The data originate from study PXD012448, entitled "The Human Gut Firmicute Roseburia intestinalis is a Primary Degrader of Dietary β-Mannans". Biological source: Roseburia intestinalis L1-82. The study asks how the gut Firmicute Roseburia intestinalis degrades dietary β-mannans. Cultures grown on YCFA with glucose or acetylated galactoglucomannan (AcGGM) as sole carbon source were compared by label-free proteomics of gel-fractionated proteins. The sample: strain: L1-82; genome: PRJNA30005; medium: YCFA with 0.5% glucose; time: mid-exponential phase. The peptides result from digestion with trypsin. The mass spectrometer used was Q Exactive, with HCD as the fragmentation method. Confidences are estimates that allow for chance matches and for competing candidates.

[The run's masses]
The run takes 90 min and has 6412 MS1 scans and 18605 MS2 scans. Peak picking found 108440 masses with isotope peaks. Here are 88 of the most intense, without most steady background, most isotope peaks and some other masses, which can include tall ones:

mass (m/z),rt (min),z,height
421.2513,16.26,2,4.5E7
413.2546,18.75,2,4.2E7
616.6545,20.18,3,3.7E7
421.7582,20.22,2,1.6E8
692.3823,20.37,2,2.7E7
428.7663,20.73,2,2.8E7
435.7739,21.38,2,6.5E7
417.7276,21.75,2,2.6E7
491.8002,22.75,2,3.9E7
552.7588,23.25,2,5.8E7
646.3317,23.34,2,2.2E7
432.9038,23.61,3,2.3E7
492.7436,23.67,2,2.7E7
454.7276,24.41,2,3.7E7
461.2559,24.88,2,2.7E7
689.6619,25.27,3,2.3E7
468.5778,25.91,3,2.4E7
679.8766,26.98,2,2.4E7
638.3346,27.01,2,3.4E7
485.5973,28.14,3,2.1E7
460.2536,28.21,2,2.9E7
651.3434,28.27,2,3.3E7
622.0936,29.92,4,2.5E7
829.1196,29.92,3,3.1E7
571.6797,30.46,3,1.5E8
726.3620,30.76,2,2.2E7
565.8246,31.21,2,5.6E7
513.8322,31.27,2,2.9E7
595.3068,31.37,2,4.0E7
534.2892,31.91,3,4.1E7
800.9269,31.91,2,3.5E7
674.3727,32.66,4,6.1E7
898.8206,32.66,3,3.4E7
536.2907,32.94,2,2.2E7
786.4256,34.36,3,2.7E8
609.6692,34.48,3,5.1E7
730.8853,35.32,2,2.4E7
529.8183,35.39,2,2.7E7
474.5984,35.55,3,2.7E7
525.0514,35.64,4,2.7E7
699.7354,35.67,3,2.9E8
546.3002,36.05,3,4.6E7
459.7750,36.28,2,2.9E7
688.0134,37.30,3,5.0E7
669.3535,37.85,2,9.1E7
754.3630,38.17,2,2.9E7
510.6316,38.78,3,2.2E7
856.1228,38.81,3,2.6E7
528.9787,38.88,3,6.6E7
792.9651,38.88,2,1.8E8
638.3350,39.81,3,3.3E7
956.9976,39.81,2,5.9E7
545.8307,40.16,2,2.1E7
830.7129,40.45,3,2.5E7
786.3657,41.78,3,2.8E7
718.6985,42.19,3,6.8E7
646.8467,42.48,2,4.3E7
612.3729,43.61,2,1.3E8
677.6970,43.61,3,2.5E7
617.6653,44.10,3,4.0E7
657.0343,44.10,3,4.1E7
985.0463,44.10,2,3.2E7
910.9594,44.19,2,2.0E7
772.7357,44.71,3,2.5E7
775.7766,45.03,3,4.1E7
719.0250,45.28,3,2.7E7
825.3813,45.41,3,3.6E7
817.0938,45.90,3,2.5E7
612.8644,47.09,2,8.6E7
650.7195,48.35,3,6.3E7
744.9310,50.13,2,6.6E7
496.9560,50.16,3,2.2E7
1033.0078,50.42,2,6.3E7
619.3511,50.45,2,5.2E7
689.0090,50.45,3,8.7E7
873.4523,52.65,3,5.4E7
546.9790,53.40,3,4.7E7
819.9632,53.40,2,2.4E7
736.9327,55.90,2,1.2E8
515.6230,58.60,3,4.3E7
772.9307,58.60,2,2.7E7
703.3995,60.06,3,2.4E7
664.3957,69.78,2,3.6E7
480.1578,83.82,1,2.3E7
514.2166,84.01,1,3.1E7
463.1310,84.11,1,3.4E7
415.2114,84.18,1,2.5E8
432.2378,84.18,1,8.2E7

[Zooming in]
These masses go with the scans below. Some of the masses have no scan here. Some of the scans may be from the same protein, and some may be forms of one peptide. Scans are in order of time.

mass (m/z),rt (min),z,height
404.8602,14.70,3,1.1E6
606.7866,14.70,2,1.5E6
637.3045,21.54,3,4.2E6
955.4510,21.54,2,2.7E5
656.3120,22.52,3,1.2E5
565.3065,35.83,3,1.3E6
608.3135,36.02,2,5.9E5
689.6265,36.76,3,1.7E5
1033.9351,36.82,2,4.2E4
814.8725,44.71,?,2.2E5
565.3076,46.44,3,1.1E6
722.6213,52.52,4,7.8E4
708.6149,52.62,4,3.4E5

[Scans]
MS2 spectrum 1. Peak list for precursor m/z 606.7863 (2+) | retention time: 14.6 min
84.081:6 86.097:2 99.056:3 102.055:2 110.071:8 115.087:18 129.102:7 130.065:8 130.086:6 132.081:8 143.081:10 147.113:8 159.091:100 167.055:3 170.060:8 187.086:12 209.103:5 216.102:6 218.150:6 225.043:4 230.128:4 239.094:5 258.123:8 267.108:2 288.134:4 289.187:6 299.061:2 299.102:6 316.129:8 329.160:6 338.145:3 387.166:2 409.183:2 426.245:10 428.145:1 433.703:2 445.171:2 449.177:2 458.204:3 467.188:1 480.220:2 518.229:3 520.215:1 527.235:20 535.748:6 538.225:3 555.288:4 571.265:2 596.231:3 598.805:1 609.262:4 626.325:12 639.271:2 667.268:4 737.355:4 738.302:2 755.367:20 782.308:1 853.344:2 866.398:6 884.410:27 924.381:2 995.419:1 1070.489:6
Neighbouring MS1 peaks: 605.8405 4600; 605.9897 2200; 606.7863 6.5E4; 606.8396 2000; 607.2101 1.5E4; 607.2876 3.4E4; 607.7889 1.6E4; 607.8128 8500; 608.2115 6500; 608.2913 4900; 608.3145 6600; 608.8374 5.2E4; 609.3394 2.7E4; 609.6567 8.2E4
Potential peptides:
1. AAWEEAEHAAK (secure, 99%)
Source protein: Reverse rubrerythrin-1 (rbr3A, C7GAM0)
Peak annotations: 147.11 y1 +K, 218.15 y2 +A, 289.19 y3 +A, 426.25 y4 +H, 555.29 y5 +E, 626.33 y6 +A, 755.37 y7 +E, 884.41 y8 +E, 1070.49 y9 +W, 535.75 y9^2, 571.27 y10^2 +A, 143.08 b2 +AA, 329.16 b3 +W, 458.20 b4 +E, 924.38 b8, 995.42 b9 +A, 129.10 y1-H2O, 130.09 y1-NH3, 737.36 y7-H2O, 866.40 y8-H2O, 433.70 y8-H2O^2, 527.24 y9-NH3^2, 115.09 a2, 209.10 int HA, 230.13 int AW-CO, 258.12 int AW, 267.11 int EH, 288.13 int WE-CO, 316.13 int WE, 338.15 int AEH, 387.17 int AWE, 409.18 int AEHA, 445.17 int WEE, 467.19 int EAEH, 84.08 imm. K-NH3, 102.06 imm. E, 110.07 imm. H, 159.09 imm. W

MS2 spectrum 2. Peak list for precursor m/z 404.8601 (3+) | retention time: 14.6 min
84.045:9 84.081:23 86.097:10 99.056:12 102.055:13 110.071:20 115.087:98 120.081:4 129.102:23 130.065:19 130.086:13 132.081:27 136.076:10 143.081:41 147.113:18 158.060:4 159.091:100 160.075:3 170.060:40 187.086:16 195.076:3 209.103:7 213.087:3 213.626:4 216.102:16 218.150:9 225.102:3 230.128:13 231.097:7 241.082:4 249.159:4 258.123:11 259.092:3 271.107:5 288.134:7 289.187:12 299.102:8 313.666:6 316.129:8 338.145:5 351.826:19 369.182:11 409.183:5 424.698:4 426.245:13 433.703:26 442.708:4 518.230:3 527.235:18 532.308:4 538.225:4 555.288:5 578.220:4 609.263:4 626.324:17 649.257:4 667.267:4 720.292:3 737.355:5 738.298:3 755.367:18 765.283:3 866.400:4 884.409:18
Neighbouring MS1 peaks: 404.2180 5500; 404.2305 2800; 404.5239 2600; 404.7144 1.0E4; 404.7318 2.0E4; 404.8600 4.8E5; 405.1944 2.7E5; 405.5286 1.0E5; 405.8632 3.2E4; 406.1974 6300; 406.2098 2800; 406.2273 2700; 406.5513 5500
Same neutral mass as scan 1, in a different charge state and at about the same time. Recurring here: that scan's y1, y2, y3, y4, y5, y6, y7 and y8.
Potential peptides:
1. AAWEEAEHAAK (secure, 99%)
Source protein: Reverse rubrerythrin-1 (rbr3A, C7GAM0)
Peak annotations: 147.11 y1 +K, 218.15 y2 +A, 289.19 y3 +A, 426.25 y4 +H, 213.63 y4^2, 555.29 y5 +E, 626.32 y6 +A, 313.67 y6^2, 755.37 y7 +E, 884.41 y8 +E, 442.71 y8^2, 143.08 b2 +AA, 129.10 y1-H2O, 130.09 y1-NH3, 737.36 y7-H2O, 369.18 y7-H2O^2, 866.40 y8-H2O, 433.70 y8-H2O^2, 527.24 y9-NH3^2, 115.09 a2, 209.10 int HA, 230.13 int AW-CO, 231.10 int EE-CO, 241.08 int EE-H2O, 258.12 int AW, 259.09 int EE, 288.13 int WE-CO, 316.13 int WE, 338.15 int AEH, 409.18 int AEHA, 84.05 imm. E-H2O, 84.08 imm. K-NH3, 102.06 imm. E, 110.07 imm. H, 159.09 imm. W

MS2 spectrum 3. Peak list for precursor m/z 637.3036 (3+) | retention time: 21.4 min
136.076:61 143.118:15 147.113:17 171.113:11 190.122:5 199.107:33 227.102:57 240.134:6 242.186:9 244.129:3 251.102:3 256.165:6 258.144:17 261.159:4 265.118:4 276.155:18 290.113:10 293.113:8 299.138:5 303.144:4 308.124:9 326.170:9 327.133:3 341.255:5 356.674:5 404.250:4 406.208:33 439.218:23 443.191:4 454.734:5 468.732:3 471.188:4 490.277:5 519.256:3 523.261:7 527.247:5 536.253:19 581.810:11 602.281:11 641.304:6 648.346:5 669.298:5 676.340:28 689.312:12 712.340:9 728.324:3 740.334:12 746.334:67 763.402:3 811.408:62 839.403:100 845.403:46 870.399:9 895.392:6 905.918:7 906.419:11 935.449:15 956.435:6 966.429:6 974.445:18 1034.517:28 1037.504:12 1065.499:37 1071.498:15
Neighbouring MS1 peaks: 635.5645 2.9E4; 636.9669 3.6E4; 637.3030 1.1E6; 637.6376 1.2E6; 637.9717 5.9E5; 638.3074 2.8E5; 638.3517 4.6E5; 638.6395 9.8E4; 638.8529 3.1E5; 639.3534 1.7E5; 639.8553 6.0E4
Potential peptides:
1. VAYREGYPEVGSYYEK (secure, 99%)
Source protein: Reverse rubrerythrin-1 (rbr3A, C7GAM0)
Peak annotations: 147.11 y1 +K, 276.16 y2 +E, 439.22 y3 +Y, 602.28 y4 +Y, 689.31 y5 +S, 746.33 y6 +G, 845.40 y7 +V, 974.45 y8 +E, 1071.50 y9 +P, 536.25 y9^2, 870.40 y14^2, 905.92 y15^2 +A, 171.11 b2 +VA, 490.28 b4 +YR, 676.34 b6 +EG, 839.40 b7 +Y, 468.73 b8^2 +P, 1065.50 b9 +E, 258.14 y2-H2O, 728.32 y6-H2O, 956.44 y8-H2O, 527.25 y9-H2O^2, 143.12 a2, 648.35 a6, 811.41 a7, 1037.50 a9, 199.11 int PE-CO, 227.10 int PE, 244.13 int VGS, 251.10 int SY, 265.12 int YE-CO, 290.11 int GSY-H2O, 293.11 int YE, 299.14 int YY-CO, 308.12 int GSY, 326.17 int PEV, 327.13 int YY, 471.19 int GSYY, 136.08 imm. Y, 906.42 y15^2 13C

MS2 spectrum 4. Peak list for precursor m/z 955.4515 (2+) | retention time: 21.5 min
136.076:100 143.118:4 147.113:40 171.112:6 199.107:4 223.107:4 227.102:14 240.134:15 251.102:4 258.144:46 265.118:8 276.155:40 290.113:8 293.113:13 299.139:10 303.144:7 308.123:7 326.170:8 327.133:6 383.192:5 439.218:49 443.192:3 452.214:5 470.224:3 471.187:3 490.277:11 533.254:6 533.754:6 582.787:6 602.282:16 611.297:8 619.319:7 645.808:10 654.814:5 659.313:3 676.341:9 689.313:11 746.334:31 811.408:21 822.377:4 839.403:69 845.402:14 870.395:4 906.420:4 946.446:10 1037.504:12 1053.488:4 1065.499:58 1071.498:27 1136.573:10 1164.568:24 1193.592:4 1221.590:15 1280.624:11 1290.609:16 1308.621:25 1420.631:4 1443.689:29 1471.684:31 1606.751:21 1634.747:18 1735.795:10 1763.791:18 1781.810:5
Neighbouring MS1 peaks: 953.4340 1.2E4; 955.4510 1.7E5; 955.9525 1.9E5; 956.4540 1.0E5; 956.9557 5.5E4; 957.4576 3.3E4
The same neutral mass as scan 3, at another charge and at about the same time. Recurring here: scan 3's y2, y3, y4, y5, y6, y7, y9 and y14^2.
Potential peptides:
1. VAYREGYPEVGSYYEK (secure, 99%)
Source protein: Reverse rubrerythrin-1 (rbr3A, C7GAM0)
Peak annotations: 147.11 y1 +K, 276.16 y2 +E, 439.22 y3 +Y, 602.28 y4 +Y, 689.31 y5 +S, 746.33 y6 +G, 845.40 y7 +V, 1071.50 y9 +PE, 1420.63 y12 +EGY, 870.40 y14^2 +YR, 171.11 b2 +VA, 490.28 b4 +YR, 619.32 b5 +E, 676.34 b6 +G, 839.40 b7 +Y, 1065.50 b9 +PE, 533.25 b9^2, 1164.57 b10 +V, 582.79 b10^2, 1221.59 b11 +G, 611.30 b11^2, 1308.62 b12 +S, 654.81 b12^2, 1471.68 b13 +Y, 1634.75 b14 +Y, 1763.79 b15 +E, 258.14 y2-H2O, 1053.49 y9-H2O, 659.31 b6-NH3, 822.38 b7-NH3, 1290.61 b12-H2O, 645.81 b12-H2O^2, 143.12 a2, 811.41 a7, 1037.50 a9, 1136.57 a10, 1193.59 a11, 1280.62 a12, 1443.69 a13, 1606.75 a14, 1735.80 a15, 946.45 prec-H2O^2, 199.11 int PE-CO, 223.11 int SY-CO, 227.10 int PE, 251.10 int SY, 265.12 int YE-CO, 290.11 int GSY-H2O, 293.11 int YE, 299.14 int YY-CO, 308.12 int GSY, 326.17 int PEV, 327.13 int YY, 383.19 int PEVG, 470.22 int PEVGS, 471.19 int GSYY, 136.08 imm. Y, 533.75 b9^2 13C

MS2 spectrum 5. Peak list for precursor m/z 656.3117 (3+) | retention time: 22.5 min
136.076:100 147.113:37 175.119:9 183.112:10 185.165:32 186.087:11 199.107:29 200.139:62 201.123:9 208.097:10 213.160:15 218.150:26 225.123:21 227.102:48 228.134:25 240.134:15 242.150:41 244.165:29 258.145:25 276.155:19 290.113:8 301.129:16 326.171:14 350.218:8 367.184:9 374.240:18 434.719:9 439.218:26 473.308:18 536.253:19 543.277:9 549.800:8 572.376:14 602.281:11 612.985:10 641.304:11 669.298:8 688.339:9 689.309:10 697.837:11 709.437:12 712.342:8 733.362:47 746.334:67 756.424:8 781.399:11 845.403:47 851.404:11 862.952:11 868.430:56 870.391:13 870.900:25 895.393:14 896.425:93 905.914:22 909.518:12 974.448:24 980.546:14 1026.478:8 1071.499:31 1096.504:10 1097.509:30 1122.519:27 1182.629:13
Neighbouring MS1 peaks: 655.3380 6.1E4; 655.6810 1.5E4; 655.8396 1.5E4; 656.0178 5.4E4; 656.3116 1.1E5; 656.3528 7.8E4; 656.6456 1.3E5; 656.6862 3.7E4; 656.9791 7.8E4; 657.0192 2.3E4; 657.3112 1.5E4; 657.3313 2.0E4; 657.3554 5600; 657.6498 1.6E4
Compared with scan 3, the neutral mass is about 57.02 Da heavier. The peaks in common include that scan's y5, y6, y7, y8, y9, y9^2, y14^2 and y15^2. Moved by the same mass: that scan's b2 to 228.13, b6 to 733.36, b7 to 896.43, b9 to 1122.52.
Potential peptides:
1. (cam)-VAYREGYPEVGSYYEK (probable, 85%)
Source protein: Reverse rubrerythrin-1 (rbr3A, C7GAM0)
Peak annotations: 147.11 y1 +K, 276.16 y2 +E, 439.22 y3 +Y, 602.28 y4 +Y, 689.31 y5 +S, 746.33 y6 +G, 845.40 y7 +V, 974.45 y8 +E, 1071.50 y9 +P, 536.25 y9^2, 870.39 y14^2, 905.91 y15^2 +A, 228.13 b2 +(cam)-VA, 733.36 b6, 367.18 b6^2, 896.43 b7 +Y, 1122.52 b9 +PE, 258.15 y2-H2O, 200.14 a2, 868.43 a7, 199.11 int PE-CO, 227.10 int PE, 326.17 int PEV, 136.08 imm. Y, 870.90 y14^2 13C

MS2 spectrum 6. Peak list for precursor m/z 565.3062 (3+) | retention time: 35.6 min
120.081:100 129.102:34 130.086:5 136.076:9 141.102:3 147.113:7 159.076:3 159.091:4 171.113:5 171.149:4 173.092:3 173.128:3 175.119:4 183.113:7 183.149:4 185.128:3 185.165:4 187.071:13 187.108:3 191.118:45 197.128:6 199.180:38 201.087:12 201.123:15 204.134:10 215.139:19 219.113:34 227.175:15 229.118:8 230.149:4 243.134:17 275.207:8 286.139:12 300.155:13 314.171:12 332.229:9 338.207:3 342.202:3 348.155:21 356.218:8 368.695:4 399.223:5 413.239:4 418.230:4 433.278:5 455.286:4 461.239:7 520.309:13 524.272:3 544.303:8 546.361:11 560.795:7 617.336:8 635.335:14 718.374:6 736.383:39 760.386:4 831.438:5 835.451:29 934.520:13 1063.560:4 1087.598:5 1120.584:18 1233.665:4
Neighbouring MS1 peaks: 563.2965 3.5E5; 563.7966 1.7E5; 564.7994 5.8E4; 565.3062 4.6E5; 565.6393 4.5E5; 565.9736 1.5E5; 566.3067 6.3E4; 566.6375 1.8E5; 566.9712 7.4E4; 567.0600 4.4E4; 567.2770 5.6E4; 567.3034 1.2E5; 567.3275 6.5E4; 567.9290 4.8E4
Potential peptides:
1. FAELLGEVVTDSTK(cam)K (favoured, 70%)
Source protein: Reverse rubrerythrin-1 (rbr3A, C7GAM0), if the peptide is right
Peak annotations: 147.11 y1 +K, 332.23 y2 +K(cam), 433.28 y3 +T, 520.31 y4 +S, 635.34 y5 +D, 736.38 y6 +T, 368.70 y6^2, 835.45 y7 +V, 418.23 y7^2, 934.52 y8 +V, 1063.56 y9 +E, 1120.58 y10 +G, 560.80 y10^2, 1233.67 y11 +L, 617.34 y11^2, 219.11 b2 +FA, 348.16 b3 +E, 461.24 b4 +L, 760.39 b7 +LGE, 129.10 y1-H2O, 130.09 y1-NH3, 718.37 y6-H2O, 191.12 a2, 159.08 int GE-CO, 171.11 int LG, 173.09 int AE-CO, 173.13 int VT-CO, 183.11 int VT-H2O, 187.07 int GE, 199.18 int LL-CO, 201.09 int AE, 201.12 int VT, 215.14 int EL-CO, 227.18 int LL, 229.12 int EV, 243.13 int EL, 286.14 int GEV, 300.16 int LGE, 314.17 int AEL, 338.21 int ELL-H2O, 356.22 int ELL, 399.22 int LGEV, 413.24 int ELLG, 120.08 imm. F

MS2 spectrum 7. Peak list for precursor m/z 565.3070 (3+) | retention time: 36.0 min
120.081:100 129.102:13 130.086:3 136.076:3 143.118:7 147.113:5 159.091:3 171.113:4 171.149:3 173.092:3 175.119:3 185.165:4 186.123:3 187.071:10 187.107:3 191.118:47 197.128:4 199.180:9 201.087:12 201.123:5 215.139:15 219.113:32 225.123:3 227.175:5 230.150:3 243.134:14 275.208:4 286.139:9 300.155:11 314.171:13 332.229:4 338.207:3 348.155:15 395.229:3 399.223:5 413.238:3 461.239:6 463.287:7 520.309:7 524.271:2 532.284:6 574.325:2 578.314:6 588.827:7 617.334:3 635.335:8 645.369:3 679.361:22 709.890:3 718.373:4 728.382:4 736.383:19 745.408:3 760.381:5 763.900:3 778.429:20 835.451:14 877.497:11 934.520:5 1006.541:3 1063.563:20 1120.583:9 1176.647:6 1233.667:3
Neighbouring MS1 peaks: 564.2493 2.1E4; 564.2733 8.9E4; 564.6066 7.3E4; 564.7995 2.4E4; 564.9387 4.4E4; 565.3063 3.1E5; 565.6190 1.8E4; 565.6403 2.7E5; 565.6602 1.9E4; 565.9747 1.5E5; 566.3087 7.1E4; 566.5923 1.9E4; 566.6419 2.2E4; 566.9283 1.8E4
Potential peptides:
1. FAELLGEVVTDSTK(cam)K (favoured, 65%)
2. FAELLGEVVTD(cam)STKK (outside chance, 5%)
Source protein: Reverse rubrerythrin-1 (rbr3A, C7GAM0), if the peptide is right
Peak annotations (best match): 147.11 y1 +K, 332.23 y2 +K(cam), 520.31 y4 +ST, 635.34 y5 +D, 736.38 y6 +T, 835.45 y7 +V, 934.52 y8 +V, 1063.56 y9 +E, 532.28 y9^2, 1120.58 y10 +G, 1233.67 y11 +L, 617.33 y11^2, 219.11 b2 +FA, 348.16 b3 +E, 461.24 b4 +L, 574.33 b5 +L, 760.38 b7 +GE, 129.10 y1-H2O, 130.09 y1-NH3, 718.37 y6-H2O, 191.12 a2, 143.12 int LG-CO, 171.11 int LG, 173.09 int AE-CO, 187.07 int GE, 199.18 int LL-CO, 201.09 int AE, 201.12 int VT, 215.14 int EL-CO, 225.12 int EL-H2O, 227.18 int LL, 243.13 int EL, 286.14 int GEV, 300.16 int LGE, 314.17 int AEL, 399.22 int LGEV, 413.24 int ELLG, 120.08 imm. F

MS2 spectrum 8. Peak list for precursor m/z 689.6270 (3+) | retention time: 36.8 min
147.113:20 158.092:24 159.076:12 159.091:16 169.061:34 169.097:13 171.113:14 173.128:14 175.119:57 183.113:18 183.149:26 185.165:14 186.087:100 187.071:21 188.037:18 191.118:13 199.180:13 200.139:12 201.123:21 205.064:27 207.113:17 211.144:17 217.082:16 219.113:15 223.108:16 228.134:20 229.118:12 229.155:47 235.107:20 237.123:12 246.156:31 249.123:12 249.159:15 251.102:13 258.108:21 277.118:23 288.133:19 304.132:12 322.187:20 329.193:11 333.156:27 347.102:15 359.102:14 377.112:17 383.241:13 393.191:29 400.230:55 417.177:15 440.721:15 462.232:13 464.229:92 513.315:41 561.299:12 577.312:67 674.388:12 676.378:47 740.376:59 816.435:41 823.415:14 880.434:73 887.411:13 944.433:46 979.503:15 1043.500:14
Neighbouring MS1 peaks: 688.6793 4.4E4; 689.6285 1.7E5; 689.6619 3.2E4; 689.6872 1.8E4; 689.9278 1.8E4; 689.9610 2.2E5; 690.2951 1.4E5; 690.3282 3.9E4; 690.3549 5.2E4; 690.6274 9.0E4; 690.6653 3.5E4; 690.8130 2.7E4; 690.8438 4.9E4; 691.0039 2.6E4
Potential peptides:
1. ANFEGEC(cam)SEVGM(ox)YLAM(ox)AR (secure, 99%)
Source protein: Reverse rubrerythrin-1 (rbr3A, C7GAM0)
Peak annotations: 175.12 y1 +R, 246.16 y2 +A, 393.19 y3 +M(ox), 464.23 y4 +A, 577.31 y5 +L, 740.38 y6 +Y, 887.41 y7 +M(ox), 944.43 y8 +G, 1043.50 y9 +V, 186.09 b2 +AN, 333.16 b3 +F, 329.19 y3-CH4SO, 400.23 y4-CH4SO, 513.32 y5-CH4SO, 676.38 y6-CH4SO, 823.42 y7-CH4SO, 880.43 y8-CH4SO, 979.50 y9-CH4SO, 169.06 b2-NH3, 158.09 a2, 304.13 int VGM(ox), 347.10 int GEC(cam), 359.10 int EC(cam)S-H2O, 377.11 int EC(cam)S

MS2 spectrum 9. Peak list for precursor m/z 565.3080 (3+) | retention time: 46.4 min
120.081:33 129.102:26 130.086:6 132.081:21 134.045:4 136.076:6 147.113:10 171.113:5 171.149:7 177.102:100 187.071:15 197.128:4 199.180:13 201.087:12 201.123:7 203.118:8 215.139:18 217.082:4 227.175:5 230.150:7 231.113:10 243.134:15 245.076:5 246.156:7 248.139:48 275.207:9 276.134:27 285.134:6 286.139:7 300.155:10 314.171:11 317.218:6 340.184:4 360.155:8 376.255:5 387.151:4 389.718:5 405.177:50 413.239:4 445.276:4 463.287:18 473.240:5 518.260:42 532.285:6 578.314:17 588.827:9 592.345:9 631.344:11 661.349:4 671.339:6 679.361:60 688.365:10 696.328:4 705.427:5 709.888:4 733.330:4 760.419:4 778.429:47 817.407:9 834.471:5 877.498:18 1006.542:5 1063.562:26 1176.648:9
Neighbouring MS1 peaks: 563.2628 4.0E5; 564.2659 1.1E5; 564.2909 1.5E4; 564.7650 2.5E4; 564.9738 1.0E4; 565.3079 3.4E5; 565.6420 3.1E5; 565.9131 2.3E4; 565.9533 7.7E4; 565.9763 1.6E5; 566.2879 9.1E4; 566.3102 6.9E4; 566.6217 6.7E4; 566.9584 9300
Potential peptides:
1. (cam)-FAELLGEVVTDSTKK (favoured, 75%)
Source protein: Reverse rubrerythrin-1 (rbr3A, C7GAM0), if the peptide is right
Peak annotations: 147.11 y1 +K, 275.21 y2 +K, 376.26 y3 +T, 463.29 y4 +S, 578.31 y5 +D, 679.36 y6 +T, 340.18 y6^2, 778.43 y7 +V, 389.72 y7^2, 877.50 y8 +V, 1006.54 y9 +E, 1063.56 y10 +G, 532.29 y10^2, 1176.65 y11 +L, 588.83 y11^2, 709.89 y13^2 +EL, 276.13 b2 +(cam)-FA, 405.18 b3 +E, 518.26 b4 +L, 631.34 b5 +L, 688.37 b6 +G, 817.41 b7 +E, 129.10 y1-H2O, 130.09 y1-NH3, 445.28 y4-H2O, 661.35 y6-H2O, 760.42 y7-H2O, 177.10 a1, 248.14 a2, 171.11 int LG, 187.07 int GE, 199.18 int LL-CO, 201.09 int AE, 201.12 int VT, 215.14 int EL-CO, 217.08 int TD, 227.18 int LL, 230.15 int TK, 243.13 int EL, 286.14 int GEV, 300.16 int LGE, 314.17 int AEL, 413.24 int ELLG, 120.08 imm. F

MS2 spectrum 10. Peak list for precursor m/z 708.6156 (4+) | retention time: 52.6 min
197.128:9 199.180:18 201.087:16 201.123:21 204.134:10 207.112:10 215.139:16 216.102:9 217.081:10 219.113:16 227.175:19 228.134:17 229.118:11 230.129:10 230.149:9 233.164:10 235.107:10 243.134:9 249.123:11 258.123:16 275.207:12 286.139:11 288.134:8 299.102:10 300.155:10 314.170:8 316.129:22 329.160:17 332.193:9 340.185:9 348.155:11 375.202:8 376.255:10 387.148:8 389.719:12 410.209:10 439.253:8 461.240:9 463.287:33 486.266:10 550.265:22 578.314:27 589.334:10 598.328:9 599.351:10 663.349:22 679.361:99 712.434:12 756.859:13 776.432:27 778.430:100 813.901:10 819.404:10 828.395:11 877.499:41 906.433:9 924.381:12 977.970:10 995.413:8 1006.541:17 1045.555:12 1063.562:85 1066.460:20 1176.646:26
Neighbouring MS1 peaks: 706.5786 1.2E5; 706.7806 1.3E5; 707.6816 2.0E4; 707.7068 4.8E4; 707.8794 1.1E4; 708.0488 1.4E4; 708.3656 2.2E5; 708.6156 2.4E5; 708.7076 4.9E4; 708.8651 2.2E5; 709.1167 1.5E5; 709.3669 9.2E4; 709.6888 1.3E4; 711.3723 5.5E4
Potential peptides:
1. AAWEEAEHAAKFAELLGEVVTDSTKK at M+1 (secure, 99%)
Source protein: Reverse rubrerythrin-1 (rbr3A, C7GAM0)
Peak annotations: 275.21 y2 +KK, 376.26 y3 +T, 463.29 y4 +S, 578.31 y5 +D, 679.36 y6 +T, 340.19 y6^2, 778.43 y7 +V, 389.72 y7^2, 877.50 y8 +V, 439.25 y8^2, 1006.54 y9 +E, 1063.56 y10 +G, 1176.65 y11 +L, 329.16 b3 +AAW, 924.38 b8, 995.41 b9 +A, 1066.46 b10 +A, 1045.56 y10-H2O, 199.18 int LL-CO, 201.09 int EA, 201.12 int VT, 215.14 int EL-CO, 217.08 int TD, 219.11 int FA, 227.18 int LL, 229.12 int EV, 230.13 int AW-CO, 230.15 int TK, 243.13 int EL, 258.12 int AW, 286.14 int GEV, 288.13 int WE-CO, 300.16 int LGE, 314.17 int AEL, 316.13 int WE, 348.16 int FAE, 461.24 int FAEL

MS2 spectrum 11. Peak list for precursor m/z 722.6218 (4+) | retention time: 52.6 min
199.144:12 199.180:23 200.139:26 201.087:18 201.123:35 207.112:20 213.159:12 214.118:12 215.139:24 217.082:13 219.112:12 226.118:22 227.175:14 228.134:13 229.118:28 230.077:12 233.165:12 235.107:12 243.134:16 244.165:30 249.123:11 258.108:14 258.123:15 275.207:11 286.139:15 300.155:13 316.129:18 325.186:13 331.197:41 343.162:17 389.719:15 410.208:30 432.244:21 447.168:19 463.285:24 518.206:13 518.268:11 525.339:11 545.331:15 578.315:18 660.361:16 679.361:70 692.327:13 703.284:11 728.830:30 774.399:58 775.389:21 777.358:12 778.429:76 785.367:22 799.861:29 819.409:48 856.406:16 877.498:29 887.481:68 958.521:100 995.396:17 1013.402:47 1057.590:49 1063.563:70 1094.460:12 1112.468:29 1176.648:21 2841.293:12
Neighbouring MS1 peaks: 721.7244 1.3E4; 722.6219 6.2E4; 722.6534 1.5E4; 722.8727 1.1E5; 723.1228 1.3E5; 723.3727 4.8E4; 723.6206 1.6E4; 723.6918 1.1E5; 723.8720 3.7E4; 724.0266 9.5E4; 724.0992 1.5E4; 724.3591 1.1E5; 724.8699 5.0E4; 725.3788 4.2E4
Potential peptides:
1. AAWEEAEHAAK(cam)FAELLGEVVTDSTKK (outside chance, 15%)
2. AAWEEAEH(cam)AAKFAELLGEVVTDSTKK (outside chance, 5%)
3. (cam)-AAWEEAEHAAKFAELLGEVVTDSTKK (outside chance, 5%)
Source protein: Reverse rubrerythrin-1 (rbr3A, C7GAM0), if the peptide is right
Peak annotations (best match): 275.21 y2 +KK, 463.29 y4 +ST, 578.32 y5 +D, 679.36 y6 +T, 778.43 y7 +V, 389.72 y7^2, 877.50 y8 +V, 1063.56 y10 +GE, 1176.65 y11 +L, 799.86 b14^2, 856.41 b15^2 +L, 286.14 int GEV, 300.16 int LGE

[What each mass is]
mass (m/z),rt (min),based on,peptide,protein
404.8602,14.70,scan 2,AAWEEAEHAAK,rbr3A
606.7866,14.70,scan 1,AAWEEAEHAAK,rbr3A
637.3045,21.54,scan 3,VAYREGYPEVGSYYEK,rbr3A
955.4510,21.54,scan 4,VAYREGYPEVGSYYEK,rbr3A
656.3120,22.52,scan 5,(cam)-VAYREGYPEVGSYYEK,rbr3A
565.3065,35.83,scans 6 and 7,FAELLGEVVTDSTK(cam)K (uncertain),"rbr3A, if the peptide is right"
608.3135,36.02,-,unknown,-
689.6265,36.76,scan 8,ANFEGEC(cam)SEVGM(ox)YLAM(ox)AR,rbr3A
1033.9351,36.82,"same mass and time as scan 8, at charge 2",ANFEGEC(cam)SEVGM(ox)YLAM(ox)AR,rbr3A
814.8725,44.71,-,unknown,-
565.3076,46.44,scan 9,(cam)-FAELLGEVVTDSTKK (uncertain),"rbr3A, if the peptide is right"
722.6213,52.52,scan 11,AAWEEAEHAAK(cam)FAELLGEVVTDSTKK (only a guess),"rbr3A, if the peptide is right"
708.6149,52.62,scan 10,AAWEEAEHAAKFAELLGEVVTDSTKK at M+1,rbr3A

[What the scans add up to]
- Scans 1, 2, 3, 4, 5, 8 and 10: 4 peptides of Reverse rubrerythrin-1 (rbr3A, C7GAM0). These scans cover residues 63-122 of its 180 residues. Scans 6, 7, 9 and 11 may belong here too.